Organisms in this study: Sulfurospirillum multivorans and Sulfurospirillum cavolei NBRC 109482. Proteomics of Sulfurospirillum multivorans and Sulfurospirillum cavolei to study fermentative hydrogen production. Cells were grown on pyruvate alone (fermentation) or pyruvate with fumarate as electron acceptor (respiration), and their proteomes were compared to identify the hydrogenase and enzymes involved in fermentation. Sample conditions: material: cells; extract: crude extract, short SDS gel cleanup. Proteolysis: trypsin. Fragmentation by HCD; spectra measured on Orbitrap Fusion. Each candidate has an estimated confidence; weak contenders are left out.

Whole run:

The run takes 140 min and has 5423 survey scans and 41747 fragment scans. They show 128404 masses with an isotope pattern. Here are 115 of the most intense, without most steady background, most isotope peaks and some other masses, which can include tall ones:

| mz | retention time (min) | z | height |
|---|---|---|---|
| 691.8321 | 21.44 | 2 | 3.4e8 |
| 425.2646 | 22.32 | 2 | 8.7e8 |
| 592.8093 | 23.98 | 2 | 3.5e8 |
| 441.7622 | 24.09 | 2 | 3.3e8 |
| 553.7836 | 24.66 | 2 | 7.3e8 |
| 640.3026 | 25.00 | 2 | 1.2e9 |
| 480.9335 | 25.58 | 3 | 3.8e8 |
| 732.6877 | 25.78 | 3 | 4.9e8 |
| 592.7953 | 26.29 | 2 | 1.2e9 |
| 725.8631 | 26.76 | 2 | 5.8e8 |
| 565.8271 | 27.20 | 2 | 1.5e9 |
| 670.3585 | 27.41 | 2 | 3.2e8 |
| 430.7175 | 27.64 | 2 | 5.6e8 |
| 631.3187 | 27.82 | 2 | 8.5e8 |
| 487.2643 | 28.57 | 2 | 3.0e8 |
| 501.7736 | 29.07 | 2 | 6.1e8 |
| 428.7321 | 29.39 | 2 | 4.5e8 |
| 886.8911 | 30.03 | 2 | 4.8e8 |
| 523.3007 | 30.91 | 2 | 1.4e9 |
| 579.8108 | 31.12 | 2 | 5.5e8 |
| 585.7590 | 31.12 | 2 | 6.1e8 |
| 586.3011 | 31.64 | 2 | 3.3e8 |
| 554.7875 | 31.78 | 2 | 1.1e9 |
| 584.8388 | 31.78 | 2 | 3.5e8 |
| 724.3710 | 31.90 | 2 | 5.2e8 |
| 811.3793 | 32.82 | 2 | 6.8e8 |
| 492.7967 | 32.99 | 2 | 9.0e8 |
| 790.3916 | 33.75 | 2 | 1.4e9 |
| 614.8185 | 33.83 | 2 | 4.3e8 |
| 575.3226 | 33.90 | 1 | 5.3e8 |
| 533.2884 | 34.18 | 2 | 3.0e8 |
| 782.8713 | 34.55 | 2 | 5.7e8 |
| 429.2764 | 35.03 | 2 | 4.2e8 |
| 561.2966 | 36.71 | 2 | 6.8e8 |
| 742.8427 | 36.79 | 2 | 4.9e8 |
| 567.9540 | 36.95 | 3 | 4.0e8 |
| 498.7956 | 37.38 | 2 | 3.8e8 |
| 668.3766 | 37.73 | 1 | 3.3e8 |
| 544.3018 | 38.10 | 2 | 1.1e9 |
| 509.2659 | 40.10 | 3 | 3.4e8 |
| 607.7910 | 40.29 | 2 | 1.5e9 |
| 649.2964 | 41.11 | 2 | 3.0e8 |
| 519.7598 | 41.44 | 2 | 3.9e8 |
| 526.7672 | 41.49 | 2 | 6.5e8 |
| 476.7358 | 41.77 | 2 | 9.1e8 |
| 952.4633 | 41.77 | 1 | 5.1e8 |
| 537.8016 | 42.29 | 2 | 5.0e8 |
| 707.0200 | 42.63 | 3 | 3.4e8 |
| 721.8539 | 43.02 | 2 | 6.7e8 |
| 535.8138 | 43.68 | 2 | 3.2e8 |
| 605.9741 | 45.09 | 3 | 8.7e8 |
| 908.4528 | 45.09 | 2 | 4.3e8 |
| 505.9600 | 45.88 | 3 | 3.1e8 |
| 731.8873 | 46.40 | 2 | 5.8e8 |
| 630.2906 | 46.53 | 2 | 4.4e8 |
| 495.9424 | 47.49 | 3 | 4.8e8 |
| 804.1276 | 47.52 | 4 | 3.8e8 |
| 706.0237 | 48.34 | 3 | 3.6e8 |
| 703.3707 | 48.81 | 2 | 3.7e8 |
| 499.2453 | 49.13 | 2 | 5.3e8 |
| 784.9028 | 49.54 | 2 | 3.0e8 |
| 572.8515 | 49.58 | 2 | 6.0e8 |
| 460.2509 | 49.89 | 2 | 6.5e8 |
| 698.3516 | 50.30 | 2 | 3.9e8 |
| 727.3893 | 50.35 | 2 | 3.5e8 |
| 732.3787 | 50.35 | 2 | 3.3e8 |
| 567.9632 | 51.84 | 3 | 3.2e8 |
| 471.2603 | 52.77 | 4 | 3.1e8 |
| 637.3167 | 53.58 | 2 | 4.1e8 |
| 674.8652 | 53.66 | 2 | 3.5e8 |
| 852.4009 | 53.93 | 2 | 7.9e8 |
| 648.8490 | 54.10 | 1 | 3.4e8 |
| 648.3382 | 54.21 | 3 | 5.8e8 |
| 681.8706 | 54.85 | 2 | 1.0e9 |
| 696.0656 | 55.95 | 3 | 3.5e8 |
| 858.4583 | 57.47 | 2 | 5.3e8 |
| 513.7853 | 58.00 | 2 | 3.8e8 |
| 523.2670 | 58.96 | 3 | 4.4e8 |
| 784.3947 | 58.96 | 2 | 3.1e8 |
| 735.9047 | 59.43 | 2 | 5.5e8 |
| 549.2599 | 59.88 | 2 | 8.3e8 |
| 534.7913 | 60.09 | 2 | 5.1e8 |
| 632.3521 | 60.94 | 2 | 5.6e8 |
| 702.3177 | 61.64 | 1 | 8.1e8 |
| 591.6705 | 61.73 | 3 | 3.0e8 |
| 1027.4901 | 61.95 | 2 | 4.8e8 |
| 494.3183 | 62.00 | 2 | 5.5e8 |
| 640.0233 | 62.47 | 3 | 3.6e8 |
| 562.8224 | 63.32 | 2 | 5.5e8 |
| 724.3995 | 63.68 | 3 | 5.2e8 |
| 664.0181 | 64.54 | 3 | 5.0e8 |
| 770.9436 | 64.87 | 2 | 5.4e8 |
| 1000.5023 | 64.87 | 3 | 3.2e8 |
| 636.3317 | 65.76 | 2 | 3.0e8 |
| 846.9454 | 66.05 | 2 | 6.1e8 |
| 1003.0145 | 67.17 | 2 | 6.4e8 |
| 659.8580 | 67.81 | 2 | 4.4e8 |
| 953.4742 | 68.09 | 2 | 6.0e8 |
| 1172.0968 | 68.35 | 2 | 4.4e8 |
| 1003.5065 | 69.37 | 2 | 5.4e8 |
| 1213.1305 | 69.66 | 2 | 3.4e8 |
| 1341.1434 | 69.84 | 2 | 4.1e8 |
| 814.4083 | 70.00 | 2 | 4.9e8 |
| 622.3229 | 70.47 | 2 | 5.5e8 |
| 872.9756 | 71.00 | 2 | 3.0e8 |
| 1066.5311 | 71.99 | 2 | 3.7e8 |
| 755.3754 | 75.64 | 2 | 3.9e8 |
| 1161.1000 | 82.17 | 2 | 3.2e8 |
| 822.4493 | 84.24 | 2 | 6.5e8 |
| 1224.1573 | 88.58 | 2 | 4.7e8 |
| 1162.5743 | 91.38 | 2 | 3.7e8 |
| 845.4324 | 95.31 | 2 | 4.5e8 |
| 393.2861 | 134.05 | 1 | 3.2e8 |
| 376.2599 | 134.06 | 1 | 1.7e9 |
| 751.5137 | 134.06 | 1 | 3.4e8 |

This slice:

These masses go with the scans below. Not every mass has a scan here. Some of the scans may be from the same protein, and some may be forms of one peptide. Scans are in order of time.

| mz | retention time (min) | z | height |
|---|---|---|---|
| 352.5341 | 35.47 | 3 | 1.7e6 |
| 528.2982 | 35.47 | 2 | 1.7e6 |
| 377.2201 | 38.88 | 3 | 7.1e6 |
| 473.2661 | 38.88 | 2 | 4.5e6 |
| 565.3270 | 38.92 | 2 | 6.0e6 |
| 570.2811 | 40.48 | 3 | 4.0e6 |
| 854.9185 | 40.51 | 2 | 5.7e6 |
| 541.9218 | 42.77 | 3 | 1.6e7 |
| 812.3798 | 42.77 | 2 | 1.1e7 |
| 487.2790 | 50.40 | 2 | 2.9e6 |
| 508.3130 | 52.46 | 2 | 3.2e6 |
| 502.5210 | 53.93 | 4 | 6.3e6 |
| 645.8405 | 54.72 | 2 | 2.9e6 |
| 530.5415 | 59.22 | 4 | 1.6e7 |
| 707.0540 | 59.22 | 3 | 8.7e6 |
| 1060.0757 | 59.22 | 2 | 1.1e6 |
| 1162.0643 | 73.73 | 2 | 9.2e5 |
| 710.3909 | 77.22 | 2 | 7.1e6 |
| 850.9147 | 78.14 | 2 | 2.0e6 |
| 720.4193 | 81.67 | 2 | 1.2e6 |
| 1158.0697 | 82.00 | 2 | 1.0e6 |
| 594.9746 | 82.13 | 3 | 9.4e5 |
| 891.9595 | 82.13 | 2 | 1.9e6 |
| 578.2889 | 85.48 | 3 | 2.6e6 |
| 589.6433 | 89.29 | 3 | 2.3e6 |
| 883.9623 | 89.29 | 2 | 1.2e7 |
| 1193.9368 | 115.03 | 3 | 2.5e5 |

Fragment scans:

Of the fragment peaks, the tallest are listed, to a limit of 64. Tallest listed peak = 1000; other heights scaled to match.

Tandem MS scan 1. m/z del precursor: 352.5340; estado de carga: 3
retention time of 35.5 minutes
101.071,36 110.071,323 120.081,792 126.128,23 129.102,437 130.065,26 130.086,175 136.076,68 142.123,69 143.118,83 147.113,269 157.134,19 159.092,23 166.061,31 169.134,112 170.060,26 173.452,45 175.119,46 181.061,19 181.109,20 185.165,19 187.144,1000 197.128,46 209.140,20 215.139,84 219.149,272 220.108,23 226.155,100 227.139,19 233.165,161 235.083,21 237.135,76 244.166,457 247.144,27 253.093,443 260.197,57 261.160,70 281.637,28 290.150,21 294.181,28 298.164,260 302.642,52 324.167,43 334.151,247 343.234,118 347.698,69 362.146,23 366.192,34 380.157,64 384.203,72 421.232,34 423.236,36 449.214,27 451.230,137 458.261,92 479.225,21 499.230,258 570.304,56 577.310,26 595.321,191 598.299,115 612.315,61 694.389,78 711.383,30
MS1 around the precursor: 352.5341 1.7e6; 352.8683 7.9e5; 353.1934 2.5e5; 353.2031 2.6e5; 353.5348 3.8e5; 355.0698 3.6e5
Fragment matches:
  147.113 y1 +K
  244.166 y2 +P
  343.234 y3 +V
  458.261 y4 +D
  595.321 y5 +H
  298.164 y5++
  694.389 y6 +V
  347.698 y6++
  421.232 y7++ +F
  215.139 b2 +TL
  129.102 y1-H2O
  130.086 y1-NH3
  226.155 y2-H2O
  227.139 y2-NH3
  577.310 y5-H2O
  197.128 b2-H2O
  187.144 a2
  209.140 internal-VH-CO
  219.149 internal-FV-CO
  233.165 internal-LF-CO
  237.135 internal-VH
  247.144 internal-FV
  253.093 internal-HD
  261.160 internal-LF
  384.203 internal-FVH
  449.214 internal-HDVP
  451.230 internal-VHDV
  499.230 internal-FVHD
  110.071 immonium H
  120.081 immonium F
Proposed sequence: TLFVHDVPK (confidence 99%)

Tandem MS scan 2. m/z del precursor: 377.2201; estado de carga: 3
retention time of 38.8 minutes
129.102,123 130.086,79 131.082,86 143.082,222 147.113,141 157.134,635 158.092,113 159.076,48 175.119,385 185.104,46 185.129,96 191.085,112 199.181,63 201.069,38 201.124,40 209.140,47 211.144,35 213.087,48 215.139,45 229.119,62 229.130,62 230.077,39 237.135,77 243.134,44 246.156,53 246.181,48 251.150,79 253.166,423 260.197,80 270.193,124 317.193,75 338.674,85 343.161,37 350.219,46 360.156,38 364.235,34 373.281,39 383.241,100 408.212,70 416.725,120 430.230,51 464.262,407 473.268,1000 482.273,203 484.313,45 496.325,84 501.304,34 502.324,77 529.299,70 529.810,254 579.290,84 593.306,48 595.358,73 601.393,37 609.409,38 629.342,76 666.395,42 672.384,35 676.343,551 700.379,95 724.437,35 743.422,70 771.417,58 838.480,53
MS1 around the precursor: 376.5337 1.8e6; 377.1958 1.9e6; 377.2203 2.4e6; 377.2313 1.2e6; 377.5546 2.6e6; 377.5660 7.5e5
Fragment matches:
  175.119 y1 +R
  246.156 y2 +A
  317.193 y3 +A
  464.262 y4 +F
  579.290 y5 +D
  676.343 y6 +P
  338.674 y6++
  416.725 y7++ +R
  473.268 y8++ +L
  529.810 y9++ +L
  185.129 b2 +AL
  666.395 b6
  158.092 y1-NH3
  229.130 y2-NH3
  408.212 y7-NH3++
  157.134 a2
  143.082 internal-AA
  213.087 internal-PD
  270.193 internal-LR
  360.156 internal-PDF
  482.273 internal-LRPD
Proposed sequence: ALLRPDFAAR (confidence 99%)
Looks chimeric with: ASMNDILHVK (3+, m/z 376.53): y1 147.113, b2 159.076, y2 246.181, y3 383.241, y4 496.325, y5 609.409, y6 724.437, y7 838.480

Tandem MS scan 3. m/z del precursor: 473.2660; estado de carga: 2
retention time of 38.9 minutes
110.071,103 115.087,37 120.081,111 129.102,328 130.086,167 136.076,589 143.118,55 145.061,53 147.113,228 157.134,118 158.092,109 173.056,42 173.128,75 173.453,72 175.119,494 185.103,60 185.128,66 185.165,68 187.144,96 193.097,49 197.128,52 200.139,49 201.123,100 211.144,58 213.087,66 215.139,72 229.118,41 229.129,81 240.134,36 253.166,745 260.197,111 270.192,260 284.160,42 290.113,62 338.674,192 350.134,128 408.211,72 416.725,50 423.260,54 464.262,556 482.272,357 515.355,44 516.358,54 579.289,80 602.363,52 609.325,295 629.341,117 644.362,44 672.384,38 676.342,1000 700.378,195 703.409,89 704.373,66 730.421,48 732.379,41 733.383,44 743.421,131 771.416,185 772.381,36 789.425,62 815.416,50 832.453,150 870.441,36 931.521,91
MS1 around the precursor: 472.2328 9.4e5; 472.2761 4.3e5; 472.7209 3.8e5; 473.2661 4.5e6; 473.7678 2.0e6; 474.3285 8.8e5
Against scan 2, the neutral mass is about 184.12 Da lighter. The two peak together, so the shorter may have broken off the longer in the ion source. Recurring here: that scan's y1, y4, y5, y6, y6++ and y7++. Shifted by that mass: scan 2's b6 to 482.272 (b4 here).
Fragment matches:
  175.119 y1 +R
  464.262 y4 +FAA
  579.289 y5 +D
  676.342 y6 +P
  338.674 y6++
  416.725 y7++ +R
  270.192 b2 +LR
  482.272 b4 +PD
  629.341 b5 +F
  700.378 b6 +A
  771.416 b7 +A
  158.092 y1-NH3
  229.129 y2-NH3
  815.416 y7-NH3
  408.211 y7-NH3++
  253.166 b2-NH3
  672.384 a6
  743.421 a7
  213.087 internal-PD
  120.081 immonium F
Proposed sequence: LRPDFAAR (confidence 99%)

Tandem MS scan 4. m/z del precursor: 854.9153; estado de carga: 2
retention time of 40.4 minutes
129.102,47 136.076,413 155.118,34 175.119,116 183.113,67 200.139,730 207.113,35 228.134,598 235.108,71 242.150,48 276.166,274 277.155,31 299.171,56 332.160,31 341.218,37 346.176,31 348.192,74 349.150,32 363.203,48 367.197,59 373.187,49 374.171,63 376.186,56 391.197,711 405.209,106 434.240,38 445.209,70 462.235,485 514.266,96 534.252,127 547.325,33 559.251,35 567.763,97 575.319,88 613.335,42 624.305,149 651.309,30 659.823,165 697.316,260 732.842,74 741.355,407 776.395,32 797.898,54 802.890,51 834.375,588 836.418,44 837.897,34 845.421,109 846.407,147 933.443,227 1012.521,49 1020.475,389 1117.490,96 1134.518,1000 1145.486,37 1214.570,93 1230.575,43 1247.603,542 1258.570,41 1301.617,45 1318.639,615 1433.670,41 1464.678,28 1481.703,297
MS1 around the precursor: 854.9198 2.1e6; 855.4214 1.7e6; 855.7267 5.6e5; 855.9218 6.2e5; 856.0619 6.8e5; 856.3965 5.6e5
Fragment matches:
  175.119 y1 +R
  276.166 y2 +T
  405.209 y3 +E
  534.252 y4 +E
  697.316 y5 +Y
  834.375 y6 +H
  933.443 y7 +V
  1020.475 y8 +S
  1134.518 y9 +N
  567.763 y9++
  1247.603 y10 +I
  624.305 y10++
  1318.639 y11 +A
  659.823 y11++
  1481.703 y12 +Y
  741.355 y12++
  797.898 y13++ +L
  228.134 b2 +NL
  391.197 b3 +Y
  462.235 b4 +A
  575.319 b5 +I
  776.395 b7 +NS
  1012.521 b9 +VH
  1433.670 b12 +YEE
  1117.490 y9-NH3
  559.251 y9-NH3++
  1230.575 y10-NH3
  1301.617 y11-NH3
  651.309 y11-NH3++
  1464.678 y12-NH3
  732.842 y12-NH3++
  373.187 b3-H2O
  374.171 b3-NH3
  445.209 b4-NH3
  200.139 a2
  363.203 a3
  434.240 a4
  547.325 a5
  846.407 p-NH3++
  207.113 internal-YA-CO
  235.108 internal-YA
  277.155 internal-LY
  299.171 internal-AIN
  348.192 internal-LYA
  136.076 immonium Y
Proposed sequence: NLYAINSVHYEETR (confidence 99%)

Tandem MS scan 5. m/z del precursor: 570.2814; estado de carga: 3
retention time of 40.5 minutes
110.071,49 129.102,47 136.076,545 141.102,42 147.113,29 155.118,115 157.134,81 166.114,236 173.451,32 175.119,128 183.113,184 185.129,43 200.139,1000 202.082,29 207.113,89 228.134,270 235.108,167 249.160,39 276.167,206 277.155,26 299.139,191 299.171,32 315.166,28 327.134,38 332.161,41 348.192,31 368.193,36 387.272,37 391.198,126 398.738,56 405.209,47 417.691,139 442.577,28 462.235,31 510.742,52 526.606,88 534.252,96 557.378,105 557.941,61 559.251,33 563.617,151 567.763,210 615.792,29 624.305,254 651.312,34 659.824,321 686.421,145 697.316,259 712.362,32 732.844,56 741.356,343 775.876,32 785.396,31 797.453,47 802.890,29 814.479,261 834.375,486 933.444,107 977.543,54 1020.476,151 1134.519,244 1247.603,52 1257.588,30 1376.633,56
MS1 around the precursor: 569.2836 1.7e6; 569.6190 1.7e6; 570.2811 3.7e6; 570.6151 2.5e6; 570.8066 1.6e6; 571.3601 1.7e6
Same neutral mass as scan 4, at another charge and at about the same time. The peaks in common include that scan's y7, y8, y9, y9++, y10, y10++, y11++ and y12++.
Fragment matches:
  175.119 y1 +R
  276.167 y2 +T
  405.209 y3 +E
  534.252 y4 +E
  697.316 y5 +Y
  834.375 y6 +H
  417.691 y6++
  933.444 y7 +V
  1020.476 y8 +S
  510.742 y8++
  1134.519 y9 +N
  567.763 y9++
  1247.603 y10 +I
  624.305 y10++
  659.824 y11++ +A
  741.356 y12++ +Y
  228.134 b2 +NL
  391.198 b3 +Y
  462.235 b4 +A
  559.251 y9-NH3++
  615.792 y10-NH3++
  651.312 y11-NH3++
  732.844 y12-NH3++
  200.139 a2
  157.134 internal-AI-CO
  185.129 internal-AI
  202.082 internal-NS
  207.113 internal-YA-CO
  235.108 internal-YA
  249.160 internal-LY-CO
  277.155 internal-LY
  299.171 internal-AIN
  315.166 internal-INS
  348.192 internal-LYA
  110.071 immonium H
  136.076 immonium Y
Proposed sequence: NLYAINSVHYEETR (confidence 99%)
Looks chimeric with: YYQEGLIVR (2+, m/z 570.81): b2 327.134, y3 387.272, y5 557.378, y6 686.421, y7 814.479, y8 977.543

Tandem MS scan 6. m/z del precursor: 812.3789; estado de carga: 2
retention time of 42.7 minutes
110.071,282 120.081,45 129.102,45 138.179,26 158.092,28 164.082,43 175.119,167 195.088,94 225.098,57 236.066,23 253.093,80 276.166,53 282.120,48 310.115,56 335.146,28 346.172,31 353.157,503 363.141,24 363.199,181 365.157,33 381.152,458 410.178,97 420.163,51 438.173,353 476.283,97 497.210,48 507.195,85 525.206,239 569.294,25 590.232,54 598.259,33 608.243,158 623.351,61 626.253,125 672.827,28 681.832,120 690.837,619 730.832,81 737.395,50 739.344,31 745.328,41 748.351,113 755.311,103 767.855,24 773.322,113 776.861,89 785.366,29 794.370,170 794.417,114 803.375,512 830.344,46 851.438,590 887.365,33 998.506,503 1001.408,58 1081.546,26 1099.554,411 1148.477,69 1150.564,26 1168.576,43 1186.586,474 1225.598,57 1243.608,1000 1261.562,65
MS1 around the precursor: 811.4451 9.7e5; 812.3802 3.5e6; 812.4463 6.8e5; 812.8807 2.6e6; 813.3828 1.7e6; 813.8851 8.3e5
Fragment matches:
  175.119 y1 +R
  276.166 y2 +T
  363.199 y3 +S
  476.283 y4 +L
  623.351 y5 +F
  737.395 y6 +N
  794.417 y7 +G
  851.438 y8 +G
  998.506 y9 +F
  1099.554 y10 +T
  1186.586 y11 +S
  1243.608 y12 +G
  690.837 y13++ +H
  748.351 y14++ +D
  776.861 y15++ +G
  381.152 b4
  438.173 b5 +G
  525.206 b6 +S
  626.253 b7 +T
  773.322 b8 +F
  830.344 b9 +G
  887.365 b10 +G
  1001.408 b11 +N
  1148.477 b12 +F
  1261.562 b13 +L
  158.092 y1-NH3
  346.172 y3-NH3
  1081.546 y10-H2O
  1168.576 y11-H2O
  1225.598 y12-H2O
  681.832 y13-H2O++
  739.344 y14-H2O++
  767.855 y15-H2O++
  363.141 b4-H2O
  420.163 b5-H2O
  507.195 b6-H2O
  608.243 b7-H2O
  755.311 b8-H2O
  353.157 a4
  410.178 a5
  497.210 a6
  598.259 a7
  745.328 a8
  803.375 p-H2O++
  195.088 internal-HG
  225.098 internal-DH-CO
  253.093 internal-DH
  282.120 internal-HGS
  310.115 internal-GDH
  110.071 immonium H
  120.081 immonium F
Proposed sequence: AGDHGSTFGGNFLSTR (confidence 99%)

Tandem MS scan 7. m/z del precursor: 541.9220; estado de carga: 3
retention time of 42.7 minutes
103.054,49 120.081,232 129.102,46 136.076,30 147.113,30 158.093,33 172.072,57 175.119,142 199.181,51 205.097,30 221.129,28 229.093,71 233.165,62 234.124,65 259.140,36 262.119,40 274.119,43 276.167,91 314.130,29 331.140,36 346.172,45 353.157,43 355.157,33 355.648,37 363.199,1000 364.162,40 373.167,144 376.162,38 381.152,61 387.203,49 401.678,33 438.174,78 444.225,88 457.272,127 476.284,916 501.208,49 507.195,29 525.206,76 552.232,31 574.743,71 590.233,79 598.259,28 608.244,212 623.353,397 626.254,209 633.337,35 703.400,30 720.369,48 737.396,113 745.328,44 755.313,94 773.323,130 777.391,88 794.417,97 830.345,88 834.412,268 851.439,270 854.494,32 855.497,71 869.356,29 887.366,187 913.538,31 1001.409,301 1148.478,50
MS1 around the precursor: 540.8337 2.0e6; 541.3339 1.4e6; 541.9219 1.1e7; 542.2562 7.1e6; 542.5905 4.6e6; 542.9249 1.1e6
The same neutral mass as scan 6, at another charge and at about the same time. The peaks in common include scan 6's y1, y2, y3, y4, y5, y6, y7 and y8.
Fragment matches:
  175.119 y1 +R
  276.167 y2 +T
  363.199 y3 +S
  476.284 y4 +L
  623.353 y5 +F
  737.396 y6 +N
  794.417 y7 +G
  851.439 y8 +G
  381.152 b4
  438.174 b5 +G
  525.206 b6 +S
  626.254 b7 +T
  773.323 b8 +F
  830.345 b9 +G
  887.366 b10 +G
  1001.409 b11 +N
  501.208 b11++
  1148.478 b12 +F
  574.743 b12++
  158.093 y1-NH3
  259.140 y2-NH3
  346.172 y3-NH3
  720.369 y6-NH3
  777.391 y7-NH3
  834.412 y8-NH3
  507.195 b6-H2O
  608.244 b7-H2O
  755.313 b8-H2O
  869.356 b10-H2O
  353.157 a4
  598.259 a7
  745.328 a8
  172.072 internal-GN
  205.097 internal-FG
  229.093 internal-GGN
  234.124 internal-NF-CO
  262.119 internal-NF
  376.162 internal-FGGN
  120.081 immonium F
Proposed sequence: AGDHGSTFGGNFLSTR (confidence 99%)

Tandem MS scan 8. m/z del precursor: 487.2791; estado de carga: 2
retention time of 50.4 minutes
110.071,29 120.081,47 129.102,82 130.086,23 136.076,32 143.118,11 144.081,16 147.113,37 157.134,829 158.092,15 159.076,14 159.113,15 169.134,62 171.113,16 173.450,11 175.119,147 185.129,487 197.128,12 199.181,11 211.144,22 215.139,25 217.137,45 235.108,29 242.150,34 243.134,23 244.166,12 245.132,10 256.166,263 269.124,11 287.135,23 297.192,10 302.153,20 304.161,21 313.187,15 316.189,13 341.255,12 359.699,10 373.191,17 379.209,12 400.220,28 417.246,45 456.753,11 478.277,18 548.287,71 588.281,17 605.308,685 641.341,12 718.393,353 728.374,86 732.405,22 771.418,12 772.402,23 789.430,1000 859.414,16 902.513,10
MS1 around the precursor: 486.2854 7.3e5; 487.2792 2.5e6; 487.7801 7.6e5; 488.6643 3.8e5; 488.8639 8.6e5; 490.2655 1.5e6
Fragment matches:
  175.119 y1 +R
  304.161 y2 +E
  417.246 y3 +L
  548.287 y4 +M
  605.308 y5 +G
  718.393 y6 +L
  359.699 y6++
  789.430 y7 +A
  902.513 y8 +I
  185.129 b2 +AI
  256.166 b3 +A
  158.092 y1-NH3
  287.135 y2-NH3
  400.220 y3-NH3
  588.281 y5-NH3
  771.418 y7-H2O
  772.402 y7-NH3
  157.134 a2
  478.277 p-H2O++
  143.118 internal-LG-CO
  171.113 internal-LG
  215.139 internal-LE-CO
  217.137 internal-ML-CO
  242.150 internal-ALG
  243.134 internal-LE
  245.132 internal-ML
  302.153 internal-LGM
  373.191 internal-ALGM
Proposed sequence: AIALGMLER (confidence 99%)

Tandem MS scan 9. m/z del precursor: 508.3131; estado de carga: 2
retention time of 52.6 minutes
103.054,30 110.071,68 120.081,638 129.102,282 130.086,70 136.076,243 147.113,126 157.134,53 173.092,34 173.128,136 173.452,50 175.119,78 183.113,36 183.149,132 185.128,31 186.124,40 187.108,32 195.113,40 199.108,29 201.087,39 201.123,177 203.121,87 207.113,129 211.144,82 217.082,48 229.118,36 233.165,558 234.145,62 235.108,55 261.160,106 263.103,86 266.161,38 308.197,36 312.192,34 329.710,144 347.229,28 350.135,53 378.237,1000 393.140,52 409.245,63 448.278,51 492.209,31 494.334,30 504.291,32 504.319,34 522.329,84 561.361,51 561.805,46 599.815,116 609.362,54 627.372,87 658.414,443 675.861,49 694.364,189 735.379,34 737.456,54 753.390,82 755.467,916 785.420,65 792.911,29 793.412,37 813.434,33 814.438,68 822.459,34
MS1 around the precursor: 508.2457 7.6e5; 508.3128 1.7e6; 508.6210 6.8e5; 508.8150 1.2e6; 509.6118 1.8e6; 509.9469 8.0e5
Fragment matches:
  147.113 y1 +K
  234.145 y2 +S
  347.229 y3 +I
  448.278 y4 +T
  561.361 y5 +L
  658.414 y6 +P
  329.710 y6++
  755.467 y7 +P
  378.237 y7++
  261.160 b2 +FL
  129.102 y1-H2O
  130.086 y1-NH3
  737.456 y7-H2O
  233.165 a2
  173.128 internal-IS-CO
  183.113 internal-IS-H2O
  183.149 internal-LP-CO
  195.113 internal-PP
  201.123 internal-IS
  211.144 internal-LP
  308.197 internal-LPP
  312.192 internal-PLT
  409.245 internal-PPLT
  522.329 internal-PPLTI
  609.362 internal-PPLTIS
  120.081 immonium F
Proposed sequence: FLPPLTISK (confidence 99%)

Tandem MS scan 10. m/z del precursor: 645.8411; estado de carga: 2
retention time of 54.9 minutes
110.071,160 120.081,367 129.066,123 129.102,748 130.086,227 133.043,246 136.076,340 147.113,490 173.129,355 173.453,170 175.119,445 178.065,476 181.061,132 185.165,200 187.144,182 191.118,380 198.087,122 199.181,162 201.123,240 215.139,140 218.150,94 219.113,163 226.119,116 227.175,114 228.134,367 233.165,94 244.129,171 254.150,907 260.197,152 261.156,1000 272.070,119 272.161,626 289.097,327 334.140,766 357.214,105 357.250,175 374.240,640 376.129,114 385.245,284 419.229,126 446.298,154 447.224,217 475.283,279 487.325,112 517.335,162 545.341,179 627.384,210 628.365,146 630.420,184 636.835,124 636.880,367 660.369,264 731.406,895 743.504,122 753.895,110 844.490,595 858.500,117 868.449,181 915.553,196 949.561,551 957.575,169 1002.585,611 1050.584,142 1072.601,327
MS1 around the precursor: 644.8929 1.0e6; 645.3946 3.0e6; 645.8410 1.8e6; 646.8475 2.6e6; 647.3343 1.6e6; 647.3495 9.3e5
Fragment matches:
  147.113 y1 +K
  260.197 y2 +I
  446.298 y4 +SV
  517.335 y5 +A
  630.420 y6 +L
  743.504 y7 +I
  915.553 y9 +GD
  1002.585 y10 +S
  289.097 b2 +C[Carbamidomethyl]Q
  376.129 b3 +S
  129.102 y1-H2O
  130.086 y1-NH3
  272.070 b2-NH3
  133.043 a1
  636.835 p-H2O++
Proposed sequence: C[Carbamidomethyl]QSGDILASVIK (confidence 99%)

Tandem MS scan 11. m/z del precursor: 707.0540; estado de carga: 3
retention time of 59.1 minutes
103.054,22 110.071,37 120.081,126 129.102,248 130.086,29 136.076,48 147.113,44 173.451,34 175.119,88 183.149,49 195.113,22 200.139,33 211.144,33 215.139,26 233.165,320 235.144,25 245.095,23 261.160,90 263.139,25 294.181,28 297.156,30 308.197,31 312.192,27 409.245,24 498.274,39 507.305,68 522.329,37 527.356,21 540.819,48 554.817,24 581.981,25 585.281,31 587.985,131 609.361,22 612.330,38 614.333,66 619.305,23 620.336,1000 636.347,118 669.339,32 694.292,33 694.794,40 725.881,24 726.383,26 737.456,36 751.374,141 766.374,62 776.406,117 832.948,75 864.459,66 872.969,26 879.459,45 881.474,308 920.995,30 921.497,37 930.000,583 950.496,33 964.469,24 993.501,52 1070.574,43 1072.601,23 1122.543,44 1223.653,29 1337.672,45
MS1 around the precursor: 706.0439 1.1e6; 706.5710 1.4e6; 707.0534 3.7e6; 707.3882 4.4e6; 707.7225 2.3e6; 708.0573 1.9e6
Against scan 9, this peptide measures about 1103.53 Da heavier. Shared peaks include scan 9's b2. Shifted by that mass, divided by the ion's charge: that scan's y2 to 1337.672 (y11 here), y6++ to 881.474 (y15++ here), y7++ to 930.000 (y16++ here).
Fragment matches:
  175.119 y1 +R
  507.305 y4 +GFK
  636.347 y5 +E
  751.374 y6 +D
  864.459 y7 +I
  993.501 y8 +E
  1122.543 y9 +E
  1337.672 y11 +SK
  669.339 y11++
  725.881 y12++ +I
  776.406 y13++ +T
  832.948 y14++ +L
  881.474 y15++ +P
  587.985 y15+++
  930.000 y16++ +P
  620.336 y16+++
  261.160 b2 +FL
  920.995 y16-H2O++
  233.165 a2
  183.149 internal-LP-CO
  195.113 internal-PP
  211.144 internal-LP
  215.139 internal-LT
  294.181 internal-PLT-H2O
  308.197 internal-LPP
  312.192 internal-PLT
  409.245 internal-PPLT
  522.329 internal-PPLTI
  609.361 internal-PPLTIS
  120.081 immonium F
  726.383 y12++ iso1
  921.497 y16-H2O++ iso1
Proposed sequence: FLPPLTISKEEIDEGFKR (confidence 99%)

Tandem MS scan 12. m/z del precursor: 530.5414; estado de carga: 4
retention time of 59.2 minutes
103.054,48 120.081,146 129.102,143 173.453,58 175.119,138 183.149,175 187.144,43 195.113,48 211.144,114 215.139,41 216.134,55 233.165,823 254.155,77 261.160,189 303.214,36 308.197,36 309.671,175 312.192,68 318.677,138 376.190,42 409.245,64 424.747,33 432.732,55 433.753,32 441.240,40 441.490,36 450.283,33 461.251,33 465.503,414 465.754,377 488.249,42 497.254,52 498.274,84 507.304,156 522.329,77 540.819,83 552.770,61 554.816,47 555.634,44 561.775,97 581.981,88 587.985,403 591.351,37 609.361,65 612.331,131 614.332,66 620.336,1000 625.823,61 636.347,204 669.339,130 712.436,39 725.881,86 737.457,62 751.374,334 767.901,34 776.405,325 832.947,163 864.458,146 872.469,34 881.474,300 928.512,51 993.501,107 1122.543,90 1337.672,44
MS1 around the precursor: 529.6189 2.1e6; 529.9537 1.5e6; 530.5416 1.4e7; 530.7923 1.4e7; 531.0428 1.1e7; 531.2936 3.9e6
The same neutral mass as scan 11, at another charge and at about the same time. Shared peaks include scan 11's y11, y11++, y12++, y13++, y14++, y15++, y15+++ and y16+++.
Fragment matches:
  175.119 y1 +R
  303.214 y2 +K
  450.283 y3 +F
  507.304 y4 +G
  254.155 y4++
  636.347 y5 +E
  318.677 y5++
  751.374 y6 +D
  376.190 y6++
  864.458 y7 +I
  432.732 y7++
  993.501 y8 +E
  497.254 y8++
  1122.543 y9 +E
  561.775 y9++
  625.823 y10++ +K
  1337.672 y11 +S
  669.339 y11++
  725.881 y12++ +I
  776.405 y13++ +T
  832.947 y14++ +L
  555.634 y14+++
  881.474 y15++ +P
  587.985 y15+++
  441.240 y15++++
  620.336 y16+++ +P
  465.503 y16++++
  261.160 b2 +FL
  309.671 y5-H2O++
  488.249 y8-H2O++
  552.770 y9-H2O++
  872.469 y15-H2O++
  233.165 a2
  183.149 internal-LP-CO
  187.144 internal-LT-CO
  195.113 internal-PP
  211.144 internal-LP
  215.139 internal-LT
  216.134 internal-SK
  308.197 internal-LPP
  312.192 internal-PLT
  409.245 internal-PPLT
  522.329 internal-PPLTI
  609.361 internal-PPLTIS
  120.081 immonium F
  441.490 y15++++ iso1
  465.754 y16++++ iso1
Proposed sequence: FLPPLTISKEEIDEGFKR (confidence 99%)

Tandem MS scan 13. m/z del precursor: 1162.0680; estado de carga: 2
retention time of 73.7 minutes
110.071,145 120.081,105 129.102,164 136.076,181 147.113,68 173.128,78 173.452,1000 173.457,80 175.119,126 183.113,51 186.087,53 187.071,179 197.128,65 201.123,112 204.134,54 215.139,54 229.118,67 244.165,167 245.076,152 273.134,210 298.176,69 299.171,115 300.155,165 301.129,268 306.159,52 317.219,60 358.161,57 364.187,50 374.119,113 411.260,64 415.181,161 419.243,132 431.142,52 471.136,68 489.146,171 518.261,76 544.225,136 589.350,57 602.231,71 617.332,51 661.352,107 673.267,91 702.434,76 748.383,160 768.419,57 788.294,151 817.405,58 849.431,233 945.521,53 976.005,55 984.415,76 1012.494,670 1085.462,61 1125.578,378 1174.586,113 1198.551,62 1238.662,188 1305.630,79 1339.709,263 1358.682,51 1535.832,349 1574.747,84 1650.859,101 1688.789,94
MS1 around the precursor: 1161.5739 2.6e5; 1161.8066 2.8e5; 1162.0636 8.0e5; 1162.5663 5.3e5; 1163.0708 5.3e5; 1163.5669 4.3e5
Fragment matches:
  147.113 y1 +K
  244.165 y2 +P
  661.352 y7
  748.383 y8 +S
  849.431 y9 +T
  1012.494 y10 +Y
  1125.578 y11 +I
  1238.662 y12 +L
  1339.709 y13 +T
  1535.832 y15 +PV
  768.419 y15++
  1650.859 y16 +D
  187.071 b2 +DA
  300.155 b3 +L
  415.181 b4 +D
  544.225 b5 +E
  673.267 b6 +E
  788.294 b7 +D
  984.415 b9 +PV
  1085.462 b10 +T
  1198.551 b11 +L
  129.102 y1-H2O
  173.128 internal-VT-CO
  183.113 internal-VT-H2O
  197.128 internal-PV
  201.123 internal-VT
  215.139 internal-TL
  229.118 internal-LD
  245.076 internal-DE
  298.176 internal-PVT
  358.161 internal-LDE
  374.119 internal-DEE
  411.260 internal-PVTL
  489.146 internal-DEED
  136.076 immonium Y
Proposed sequence: DALDEEDPVTLIYTSGTTGTPK (confidence 99%)

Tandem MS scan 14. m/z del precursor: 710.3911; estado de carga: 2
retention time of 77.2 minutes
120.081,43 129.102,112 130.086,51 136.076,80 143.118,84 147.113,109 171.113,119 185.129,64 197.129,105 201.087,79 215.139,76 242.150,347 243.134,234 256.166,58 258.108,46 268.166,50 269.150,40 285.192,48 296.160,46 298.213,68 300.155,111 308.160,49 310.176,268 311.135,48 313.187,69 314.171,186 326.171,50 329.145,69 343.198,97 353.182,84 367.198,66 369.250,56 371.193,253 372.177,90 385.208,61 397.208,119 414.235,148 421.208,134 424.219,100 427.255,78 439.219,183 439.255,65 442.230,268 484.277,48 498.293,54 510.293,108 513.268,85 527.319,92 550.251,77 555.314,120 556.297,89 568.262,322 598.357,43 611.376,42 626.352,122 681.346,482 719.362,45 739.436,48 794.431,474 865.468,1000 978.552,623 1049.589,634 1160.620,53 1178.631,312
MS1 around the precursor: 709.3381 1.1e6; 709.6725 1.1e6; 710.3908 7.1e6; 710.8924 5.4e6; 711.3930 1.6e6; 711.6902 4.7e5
Fragment matches:
  147.113 y1 +K
  310.176 y2 +Y
  439.219 y3 +E
  568.262 y4 +E
  681.346 y5 +L
  794.431 y6 +I
  865.468 y7 +A
  978.552 y8 +L
  1049.589 y9 +A
  1178.631 y10 +E
  242.150 b3 +AGL
  371.193 b4 +E
  442.230 b5 +A
  555.314 b6 +L
  626.352 b7 +A
  739.436 b8 +I
  129.102 y1-H2O
  130.086 y1-NH3
  421.208 y3-H2O
  550.251 y4-H2O
  1160.620 y10-H2O
  353.182 b4-H2O
  424.219 b5-H2O
  343.198 a4
  414.235 a5
  527.319 a6
  598.357 a7
  143.118 internal-GL-CO
  171.113 internal-GL
  185.129 internal-AL
  201.087 internal-EA
  215.139 internal-LE-CO
  243.134 internal-LE
  256.166 internal-ALA
  296.160 internal-LEA-H2O
  298.213 internal-LAI
  300.155 internal-GLE
  314.171 internal-LEA
  369.250 internal-ALAI
  372.177 internal-LEE
  385.208 internal-EALA
  427.255 internal-LEAL
  136.076 immonium Y
Proposed sequence: AGLEALAILEEYK (confidence 99%)

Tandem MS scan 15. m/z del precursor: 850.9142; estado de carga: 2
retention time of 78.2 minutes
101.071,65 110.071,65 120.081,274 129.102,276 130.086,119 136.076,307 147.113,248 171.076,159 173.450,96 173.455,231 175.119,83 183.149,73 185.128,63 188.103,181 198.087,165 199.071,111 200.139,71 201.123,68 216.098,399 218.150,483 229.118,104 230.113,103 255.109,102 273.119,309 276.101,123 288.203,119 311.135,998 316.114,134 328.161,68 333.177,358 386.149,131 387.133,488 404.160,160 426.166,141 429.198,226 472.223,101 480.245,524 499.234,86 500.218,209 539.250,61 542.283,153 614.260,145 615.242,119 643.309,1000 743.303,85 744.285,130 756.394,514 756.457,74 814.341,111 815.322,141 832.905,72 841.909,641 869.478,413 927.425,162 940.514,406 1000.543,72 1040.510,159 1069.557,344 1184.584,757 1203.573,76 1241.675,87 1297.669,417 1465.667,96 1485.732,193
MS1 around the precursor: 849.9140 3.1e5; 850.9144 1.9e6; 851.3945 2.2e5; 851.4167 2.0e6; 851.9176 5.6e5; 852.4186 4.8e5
Fragment matches:
  147.113 y1 +K
  218.150 y2 +A
  333.177 y3 +D
  480.245 y4 +F
  643.309 y5 +Y
  756.394 y6 +I
  869.478 y7 +L
  940.514 y8 +A
  1069.557 y9 +E
  1184.584 y10 +D
  1297.669 y11 +L
  1485.732 y13 +GM
  216.098 b2 +QS
  273.119 b3 +G
  404.160 b4 +M
  129.102 y1-H2O
  130.086 y1-NH3
  200.139 y2-H2O
  201.123 y2-NH3
  198.087 b2-H2O
  199.071 b2-NH3
  255.109 b3-H2O
  386.149 b4-H2O
  387.133 b4-NH3
  499.234 b5-H2O
  500.218 b5-NH3
  614.260 b6-H2O
  615.242 b6-NH3
  743.303 b7-H2O
  744.285 b7-NH3
  814.341 b8-H2O
  815.322 b8-NH3
  927.425 b9-H2O
  1040.510 b10-H2O
  1203.573 b11-H2O
  1465.667 b13-H2O
  101.071 a1
  188.103 a2
  841.909 p-H2O++
  185.128 internal-AL
  229.118 internal-LD
  276.101 internal-SGM
  316.114 internal-DEA
  426.166 internal-YFD
  429.198 internal-LDEA
  539.250 internal-IYFD
  120.081 immonium F
  136.076 immonium Y
Proposed sequence: QSGMLDEALIYFDAK (confidence 99%)

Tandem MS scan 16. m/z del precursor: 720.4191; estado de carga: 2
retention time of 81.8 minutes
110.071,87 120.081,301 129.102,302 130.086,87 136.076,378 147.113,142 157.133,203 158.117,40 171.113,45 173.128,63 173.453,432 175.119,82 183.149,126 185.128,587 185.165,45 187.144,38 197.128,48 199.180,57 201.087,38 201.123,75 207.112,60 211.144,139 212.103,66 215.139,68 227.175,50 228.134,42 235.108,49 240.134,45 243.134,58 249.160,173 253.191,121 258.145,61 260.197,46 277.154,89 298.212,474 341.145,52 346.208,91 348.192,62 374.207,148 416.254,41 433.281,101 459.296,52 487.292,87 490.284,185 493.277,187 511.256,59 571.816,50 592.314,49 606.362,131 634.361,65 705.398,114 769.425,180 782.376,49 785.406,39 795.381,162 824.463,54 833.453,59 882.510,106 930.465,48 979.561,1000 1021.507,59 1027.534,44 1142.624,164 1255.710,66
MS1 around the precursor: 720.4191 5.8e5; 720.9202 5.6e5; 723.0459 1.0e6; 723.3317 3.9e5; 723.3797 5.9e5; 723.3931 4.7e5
Fragment matches:
  147.113 y1 +K
  346.208 y3 +AQ
  493.277 y4 +F
  606.362 y5 +I
  769.425 y6 +Y
  882.510 y7 +L
  979.561 y8 +P
  490.284 y8++
  1142.624 y9 +Y
  571.816 y9++
  1255.710 y10 +L
  185.128 b2 +LA
  298.212 b3 +L
  129.102 y1-H2O
  130.086 y1-NH3
  258.145 y2-NH3
  157.133 a2
  183.149 internal-PL-CO
  211.144 internal-PL
  249.160 internal-LY-CO
  277.154 internal-LY
  348.192 internal-ALY
  374.207 internal-LYP
  487.292 internal-LYPL
  634.361 internal-PLYIF
  705.398 internal-PLYIFA
  120.081 immonium F
  136.076 immonium Y
Proposed sequence: LALYPLYIFAQK (confidence 99%)

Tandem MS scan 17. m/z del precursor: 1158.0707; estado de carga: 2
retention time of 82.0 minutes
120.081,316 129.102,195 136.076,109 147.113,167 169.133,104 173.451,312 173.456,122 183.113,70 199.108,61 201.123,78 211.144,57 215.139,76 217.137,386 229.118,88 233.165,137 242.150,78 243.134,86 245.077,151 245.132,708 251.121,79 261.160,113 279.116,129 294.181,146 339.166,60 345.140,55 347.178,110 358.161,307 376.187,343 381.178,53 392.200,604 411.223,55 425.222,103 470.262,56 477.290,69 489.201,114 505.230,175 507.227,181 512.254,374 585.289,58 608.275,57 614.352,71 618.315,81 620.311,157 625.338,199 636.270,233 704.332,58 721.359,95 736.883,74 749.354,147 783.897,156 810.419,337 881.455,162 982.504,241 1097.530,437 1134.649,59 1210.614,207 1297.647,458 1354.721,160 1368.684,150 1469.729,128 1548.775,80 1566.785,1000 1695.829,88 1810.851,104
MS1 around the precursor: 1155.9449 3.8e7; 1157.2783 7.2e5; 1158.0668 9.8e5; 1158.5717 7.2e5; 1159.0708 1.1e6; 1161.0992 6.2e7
Fragment matches:
  147.113 y1 +K
  294.181 y2 +F
  425.222 y3 +M
  512.254 y4 +S
  625.338 y5 +I
  810.419 y7 +GQ
  881.455 y8 +A
  982.504 y9 +T
  1097.530 y10 +D
  1210.614 y11 +I
  1297.647 y12 +S
  1368.684 y13 +A
  1469.729 y14 +T
  1566.785 y15 +P
  783.897 y15++
  1695.829 y16 +E
  1810.851 y17 +D
  245.132 b2 +IM
  392.200 b3 +F
  620.311 b5 +LD
  749.354 b6 +E
  129.102 y1-H2O
  1548.775 y15-H2O
  217.137 a2
  721.359 a6
  183.113 internal-SI-H2O
  199.108 internal-PT
  201.123 internal-SI
  229.118 internal-LD
  233.165 internal-FL-CO
  242.150 internal-QI
  245.077 internal-DE
  251.121 internal-MF-CO
  261.160 internal-FL
  279.116 internal-MF
  345.140 internal-DTAG
  358.161 internal-LDE
  376.187 internal-FLD
  470.262 internal-PTASI
  505.230 internal-FLDE
  507.227 internal-MFLD
  585.289 internal-PTASID
  120.081 immonium F
Proposed sequence: IMFLDEPTASIDTAGQISMFK (confidence 99%)

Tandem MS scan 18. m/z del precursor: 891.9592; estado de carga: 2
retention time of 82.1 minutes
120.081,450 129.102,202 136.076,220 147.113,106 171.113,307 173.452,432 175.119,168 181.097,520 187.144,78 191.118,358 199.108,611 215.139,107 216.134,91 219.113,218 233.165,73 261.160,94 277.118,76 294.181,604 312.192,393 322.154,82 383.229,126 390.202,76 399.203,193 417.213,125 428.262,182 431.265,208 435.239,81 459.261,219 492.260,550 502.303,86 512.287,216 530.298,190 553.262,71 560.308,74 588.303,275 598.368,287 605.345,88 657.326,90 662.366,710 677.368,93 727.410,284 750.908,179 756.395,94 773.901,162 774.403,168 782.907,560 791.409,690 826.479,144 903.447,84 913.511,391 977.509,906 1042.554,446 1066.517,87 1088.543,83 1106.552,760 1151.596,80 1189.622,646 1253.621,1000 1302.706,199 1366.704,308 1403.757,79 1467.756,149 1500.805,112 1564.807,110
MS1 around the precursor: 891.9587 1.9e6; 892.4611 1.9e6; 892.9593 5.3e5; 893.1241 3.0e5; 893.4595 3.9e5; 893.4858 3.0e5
Fragment matches:
  175.119 y1 +R
  322.154 y2 +M[Oxidation]
  435.239 y3 +L
  492.260 y4 +G
  605.345 y5 +L
  662.366 y6 +G
  791.409 y7 +E
  977.509 y9 +SV
  1106.552 y10 +E
  1253.621 y11 +F
  1366.704 y12 +L
  1467.756 y13 +T
  1564.807 y14 +P
  782.907 y14++
  219.113 b2 +AF
  417.213 b4 +PT
  530.298 b5 +L
  677.368 b6 +F
  428.262 y4-CH4SO
  598.368 y6-CH4SO
  727.410 y7-CH4SO
  826.479 y8-CH4SO
  913.511 y9-CH4SO
  1042.554 y10-CH4SO
  1088.543 y10-H2O
  1189.622 y11-CH4SO
  1302.706 y12-CH4SO
  1403.757 y13-CH4SO
  1500.805 y14-CH4SO
  750.908 y14-CH4SO++
  773.901 y14-H2O++
  399.203 b4-H2O
  512.287 b5-H2O
  191.118 a2
  502.303 a5
  171.113 internal-GL
  181.097 internal-PT-H2O
  187.144 internal-TL-CO
  199.108 internal-PT
  215.139 internal-TL
  233.165 internal-LF-CO
  261.160 internal-LF
  277.118 internal-FE
  294.181 internal-PTL-H2O
  312.192 internal-PTL
  390.202 internal-LFE
  459.261 internal-FPTL
  588.303 internal-PTLFE
  120.081 immonium F
  774.403 y14-H2O++ iso1
Proposed sequence: AFPTLFESVEGLGLM[Oxidation]R (confidence 99%)

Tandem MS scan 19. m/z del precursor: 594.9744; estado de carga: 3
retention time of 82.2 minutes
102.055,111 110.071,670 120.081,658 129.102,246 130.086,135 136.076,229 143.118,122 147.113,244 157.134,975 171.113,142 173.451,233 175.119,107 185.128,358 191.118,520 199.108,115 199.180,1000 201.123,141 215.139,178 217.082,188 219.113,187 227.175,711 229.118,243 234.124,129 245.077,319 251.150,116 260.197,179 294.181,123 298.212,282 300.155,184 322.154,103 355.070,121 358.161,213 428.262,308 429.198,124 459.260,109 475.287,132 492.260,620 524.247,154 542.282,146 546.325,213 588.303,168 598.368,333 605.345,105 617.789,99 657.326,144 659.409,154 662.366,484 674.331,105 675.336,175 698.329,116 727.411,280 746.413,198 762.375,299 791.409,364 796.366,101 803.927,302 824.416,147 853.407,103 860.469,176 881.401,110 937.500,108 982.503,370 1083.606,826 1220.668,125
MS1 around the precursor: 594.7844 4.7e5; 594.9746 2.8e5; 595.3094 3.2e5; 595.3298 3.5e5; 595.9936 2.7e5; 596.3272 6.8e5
The same neutral mass as scan 18, at another charge and at about the same time. Recurring here: that scan's b2, y1, y2, y4, y5, y6 and y7.
Fragment matches:
  175.119 y1 +R
  322.154 y2 +M[Oxidation]
  492.260 y4 +GL
  605.345 y5 +L
  662.366 y6 +G
  791.409 y7 +E
  219.113 b2 +AF
  428.262 y4-CH4SO
  598.368 y6-CH4SO
  727.411 y7-CH4SO
  191.118 a2
  300.155 internal-EGL
  459.260 internal-FPTL
  588.303 internal-PTLFE
  675.336 internal-PTLFES
  102.055 immonium E
  120.081 immonium F
Proposed sequence: AFPTLFESVEGLGLM[Oxidation]R (confidence 90%)

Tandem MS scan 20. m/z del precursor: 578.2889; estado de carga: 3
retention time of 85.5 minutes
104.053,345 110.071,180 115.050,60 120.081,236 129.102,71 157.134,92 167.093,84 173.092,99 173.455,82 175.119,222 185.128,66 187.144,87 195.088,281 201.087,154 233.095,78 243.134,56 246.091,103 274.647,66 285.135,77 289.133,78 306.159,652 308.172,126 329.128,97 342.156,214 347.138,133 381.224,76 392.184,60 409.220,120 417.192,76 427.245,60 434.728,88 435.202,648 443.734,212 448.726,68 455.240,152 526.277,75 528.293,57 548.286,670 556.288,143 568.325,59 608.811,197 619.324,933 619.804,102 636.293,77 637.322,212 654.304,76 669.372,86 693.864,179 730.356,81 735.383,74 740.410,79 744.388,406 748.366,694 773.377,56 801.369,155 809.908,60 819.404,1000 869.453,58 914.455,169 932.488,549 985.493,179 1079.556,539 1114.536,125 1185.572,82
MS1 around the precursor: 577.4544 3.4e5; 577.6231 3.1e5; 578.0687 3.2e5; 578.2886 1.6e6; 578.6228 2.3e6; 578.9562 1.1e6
Fragment matches:
  175.119 y1 +R
  306.159 y2 +M
  435.202 y3 +E
  548.286 y4 +L
  274.647 y4++
  619.324 y5 +A
  748.366 y6 +E
  819.404 y7 +A
  932.488 y8 +L
  1079.556 y9 +F
  608.811 y10++ +H
  637.322 y11++ +G
  693.864 y12++ +L
  744.388 y13++ +T
  809.908 y14++ +M
  115.050 b2 +GG
  246.091 b3 +M
  347.138 b4 +T
  654.304 b7 +LGH
  801.369 b8 +F
  914.455 b9 +L
  985.493 b10 +A
  1114.536 b11 +E
  1185.572 b12 +A
  289.133 y2-NH3
  417.192 y3-H2O
  730.356 y6-H2O
  735.383 y13-H2O++
  329.128 b4-H2O
  636.293 b7-H2O
  392.184 b8-H2O++
  448.726 b9-H2O++
  773.377 a8
  157.134 internal-LA-CO
  167.093 internal-GH-CO
  173.092 internal-AE-CO
  185.128 internal-LA
  195.088 internal-GH
  201.087 internal-AE
  233.095 internal-MT
  243.134 internal-LE
  285.135 internal-HF
  308.172 internal-LGH
  342.156 internal-GHF
  409.220 internal-TLGH
  455.240 internal-LGHF
  104.053 immonium M
  110.071 immonium H
  120.081 immonium F
Proposed sequence: GGMTLGHFLAEALEMR (confidence 99%)

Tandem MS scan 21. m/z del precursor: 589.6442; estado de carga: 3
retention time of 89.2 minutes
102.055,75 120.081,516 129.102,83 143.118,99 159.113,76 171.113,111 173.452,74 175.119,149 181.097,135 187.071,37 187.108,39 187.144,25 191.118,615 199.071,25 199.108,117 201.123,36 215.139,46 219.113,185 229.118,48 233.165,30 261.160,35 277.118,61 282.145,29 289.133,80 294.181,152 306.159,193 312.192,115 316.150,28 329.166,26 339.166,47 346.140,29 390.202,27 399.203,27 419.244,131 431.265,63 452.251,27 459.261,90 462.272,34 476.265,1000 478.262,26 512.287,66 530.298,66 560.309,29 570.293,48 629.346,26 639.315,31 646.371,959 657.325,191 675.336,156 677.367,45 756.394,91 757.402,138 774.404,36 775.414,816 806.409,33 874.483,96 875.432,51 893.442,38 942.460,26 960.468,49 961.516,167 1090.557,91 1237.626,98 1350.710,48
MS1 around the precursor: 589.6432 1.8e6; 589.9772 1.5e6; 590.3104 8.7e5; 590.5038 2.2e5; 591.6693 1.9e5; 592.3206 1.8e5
Against scan 19, the neutral mass is about 15.99 Da lighter. Recurring here: scan 19's b2 and y1. Moved by the same mass: scan 19's y2 to 306.159, y4 to 476.265, y6 to 646.371, y7 to 775.414.
Fragment matches:
  175.119 y1 +R
  306.159 y2 +M
  419.244 y3 +L
  476.265 y4 +G
  646.371 y6 +GL
  775.414 y7 +E
  874.483 y8 +V
  961.516 y9 +S
  1090.557 y10 +E
  1237.626 y11 +F
  1350.710 y12 +L
  219.113 b2 +AF
  530.298 b5 +PTL
  677.367 b6 +F
  806.409 b7 +E
  893.442 b8 +S
  289.133 y2-NH3
  629.346 y6-NH3
  757.402 y7-H2O
  399.203 b4-H2O
  512.287 b5-H2O
  875.432 b8-H2O
  191.118 a2
  143.118 internal-GL-CO
  159.113 internal-SV-CO
  171.113 internal-GL
  181.097 internal-PT-H2O
  187.071 internal-EG
  187.108 internal-SV
  187.144 internal-TL-CO
  199.108 internal-PT
  201.123 internal-VE-CO
  215.139 internal-TL
  229.118 internal-VE
  233.165 internal-LF-CO
  261.160 internal-LF
  277.118 internal-FE
  294.181 internal-PTL-H2O
  312.192 internal-PTL
  316.150 internal-ESV
  390.202 internal-LFE
  459.261 internal-FPTL
  675.336 internal-PTLFES
  102.055 immonium E
  120.081 immonium F
Proposed sequence: AFPTLFESVEGLGLMR (confidence 99%)

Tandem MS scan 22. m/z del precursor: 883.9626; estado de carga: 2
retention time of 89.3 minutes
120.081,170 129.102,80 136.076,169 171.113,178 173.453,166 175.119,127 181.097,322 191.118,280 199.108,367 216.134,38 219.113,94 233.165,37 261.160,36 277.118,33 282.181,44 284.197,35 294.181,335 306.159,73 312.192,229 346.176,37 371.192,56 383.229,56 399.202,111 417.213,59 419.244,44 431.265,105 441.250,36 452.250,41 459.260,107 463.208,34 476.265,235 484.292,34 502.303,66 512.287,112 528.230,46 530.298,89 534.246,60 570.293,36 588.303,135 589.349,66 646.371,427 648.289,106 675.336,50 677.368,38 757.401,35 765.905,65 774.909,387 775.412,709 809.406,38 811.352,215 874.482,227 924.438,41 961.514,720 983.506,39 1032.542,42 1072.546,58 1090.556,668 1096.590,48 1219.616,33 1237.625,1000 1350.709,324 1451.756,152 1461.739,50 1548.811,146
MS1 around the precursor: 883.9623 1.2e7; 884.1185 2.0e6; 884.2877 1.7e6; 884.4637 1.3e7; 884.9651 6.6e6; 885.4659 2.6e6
The same neutral mass as scan 21, in a different charge state and at about the same time. The peaks in common include that scan's y4, y6, y7, y8, y9, y10, y11 and y12.
Fragment matches:
  175.119 y1 +R
  306.159 y2 +M
  419.244 y3 +L
  476.265 y4 +G
  589.349 y5 +L
  646.371 y6 +G
  775.412 y7 +E
  874.482 y8 +V
  961.514 y9 +S
  1090.556 y10 +E
  1237.625 y11 +F
  1350.709 y12 +L
  1451.756 y13 +T
  1548.811 y14 +P
  774.909 y14++
  219.113 b2 +AF
  417.213 b4 +PT
  530.298 b5 +L
  677.368 b6 +F
  757.401 y7-H2O
  1072.546 y10-H2O
  1219.616 y11-H2O
  765.905 y14-H2O++
  399.202 b4-H2O
  512.287 b5-H2O
  191.118 a2
  502.303 a5
  171.113 internal-GL
  181.097 internal-PT-H2O
  199.108 internal-PT
  233.165 internal-LF-CO
  261.160 internal-LF
  277.118 internal-FE
  284.197 internal-LGL
  294.181 internal-PTL-H2O
  312.192 internal-PTL
  346.176 internal-FPT
  459.260 internal-FPTL
  588.303 internal-PTLFE
  675.336 internal-PTLFES
  120.081 immonium F
Proposed sequence: AFPTLFESVEGLGLMR (confidence 99%)

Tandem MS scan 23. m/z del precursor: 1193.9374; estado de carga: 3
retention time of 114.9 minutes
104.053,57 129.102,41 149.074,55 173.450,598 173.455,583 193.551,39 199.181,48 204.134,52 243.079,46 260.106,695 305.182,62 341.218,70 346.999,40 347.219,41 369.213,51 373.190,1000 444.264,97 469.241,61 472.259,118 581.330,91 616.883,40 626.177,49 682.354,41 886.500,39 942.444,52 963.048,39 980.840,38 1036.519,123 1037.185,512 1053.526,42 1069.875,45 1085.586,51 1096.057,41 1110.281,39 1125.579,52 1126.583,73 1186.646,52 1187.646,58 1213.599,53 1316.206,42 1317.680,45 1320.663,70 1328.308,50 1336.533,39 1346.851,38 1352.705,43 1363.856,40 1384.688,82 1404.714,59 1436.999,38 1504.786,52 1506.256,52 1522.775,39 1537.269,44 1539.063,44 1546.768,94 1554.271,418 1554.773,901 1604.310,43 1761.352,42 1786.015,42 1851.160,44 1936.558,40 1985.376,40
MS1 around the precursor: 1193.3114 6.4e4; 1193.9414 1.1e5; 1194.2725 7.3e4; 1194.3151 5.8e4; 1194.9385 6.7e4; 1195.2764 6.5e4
Fragment matches: none
Proposed sequence: unassigned

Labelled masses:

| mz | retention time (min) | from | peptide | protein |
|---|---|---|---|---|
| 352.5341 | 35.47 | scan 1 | TLFVHDVPK | Manganese/zinc/iron chelate uptake transporter (MZT) family, ATP-binding protein (A0AA86AJ32) |
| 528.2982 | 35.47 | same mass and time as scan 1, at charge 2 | TLFVHDVPK | Manganese/zinc/iron chelate uptake transporter (MZT) family, ATP-binding protein (A0AA86AJ32) |
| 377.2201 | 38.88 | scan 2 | ALLRPDFAAR | Nucleotide phosphoribosyltransferase (A0AA86APR1) |
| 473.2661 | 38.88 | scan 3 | LRPDFAAR | Nucleotide phosphoribosyltransferase (A0AA86APR1) |
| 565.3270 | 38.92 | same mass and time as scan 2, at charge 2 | ALLRPDFAAR | Nucleotide phosphoribosyltransferase (A0AA86APR1) |
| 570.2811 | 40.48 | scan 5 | NLYAINSVHYEETR | Nucleotide phosphoribosyltransferase (A0AA86APR1) |
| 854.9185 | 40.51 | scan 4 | NLYAINSVHYEETR | Nucleotide phosphoribosyltransferase (A0AA86APR1) |
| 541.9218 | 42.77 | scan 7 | AGDHGSTFGGNFLSTR | argD |
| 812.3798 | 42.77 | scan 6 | AGDHGSTFGGNFLSTR | argD |
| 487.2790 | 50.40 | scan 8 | AIALGMLER | Manganese/zinc/iron chelate uptake transporter (MZT) family, ATP-binding protein (A0AA86AJ32) |
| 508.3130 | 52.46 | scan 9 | FLPPLTISK | argD |
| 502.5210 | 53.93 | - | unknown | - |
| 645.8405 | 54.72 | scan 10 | C[Carbamidomethyl]QSGDILASVIK | argD |
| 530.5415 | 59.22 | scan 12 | FLPPLTISKEEIDEGFKR | argD |
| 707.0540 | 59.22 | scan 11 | FLPPLTISKEEIDEGFKR | argD |
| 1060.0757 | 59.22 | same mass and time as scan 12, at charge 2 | FLPPLTISKEEIDEGFKR | argD |
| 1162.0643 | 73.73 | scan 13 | DALDEEDPVTLIYTSGTTGTPK | Long-chain-fatty-acid--CoA ligase (A0AA86DYK9) |
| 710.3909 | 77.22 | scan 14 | AGLEALAILEEYK | argD |
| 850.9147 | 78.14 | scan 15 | QSGMLDEALIYFDAK | argD |
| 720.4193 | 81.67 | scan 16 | LALYPLYIFAQK | Long-chain-fatty-acid--CoA ligase (A0AA86DYK9) |
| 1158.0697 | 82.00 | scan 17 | IMFLDEPTASIDTAGQISMFK | Manganese/zinc/iron chelate uptake transporter (MZT) family, ATP-binding protein (A0AA86AJ32) |
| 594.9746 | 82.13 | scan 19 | AFPTLFESVEGLGLM[Oxidation]R | argD |
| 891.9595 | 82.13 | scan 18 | AFPTLFESVEGLGLM[Oxidation]R | argD |
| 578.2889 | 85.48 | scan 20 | GGMTLGHFLAEALEMR | Nucleotide phosphoribosyltransferase (A0AA86APR1) |
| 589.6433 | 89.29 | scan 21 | AFPTLFESVEGLGLMR | argD |
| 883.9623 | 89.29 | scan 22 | AFPTLFESVEGLGLMR | argD |
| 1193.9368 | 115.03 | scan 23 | unknown | - |

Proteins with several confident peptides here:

- Scans 1, 8 and 17: 3 peptides of Manganese/zinc/iron chelate uptake transporter (MZT) family, ATP-binding protein (SMUL_0187, A0AA86AJ32). These scans cover residues 116-124, 158-178 and 212-220 of its 253 residues.
- Scans 2, 3, 4, 5 and 20: 4 peptides of Nucleotide phosphoribosyltransferase (SMUL_2360, A0AA86APR1). These scans cover residues 34-63 and 122-131 of its 149 residues.
- Scans 6, 7, 9, 10, 11, 12, 14, 15, 18, 19, 21 and 22: 7 peptides of Acetylornithine aminotransferase (argD, A0AA86AKJ2). These scans cover residues 270-313, 320-335, 339-350 and 369-386 of its 395 residues.
- Scans 13 and 16: 2 peptides of Long-chain-fatty-acid--CoA ligase (SMUL_2083, A0AA86DYK9). These scans cover residues 174-195 and 341-352 of its 630 residues.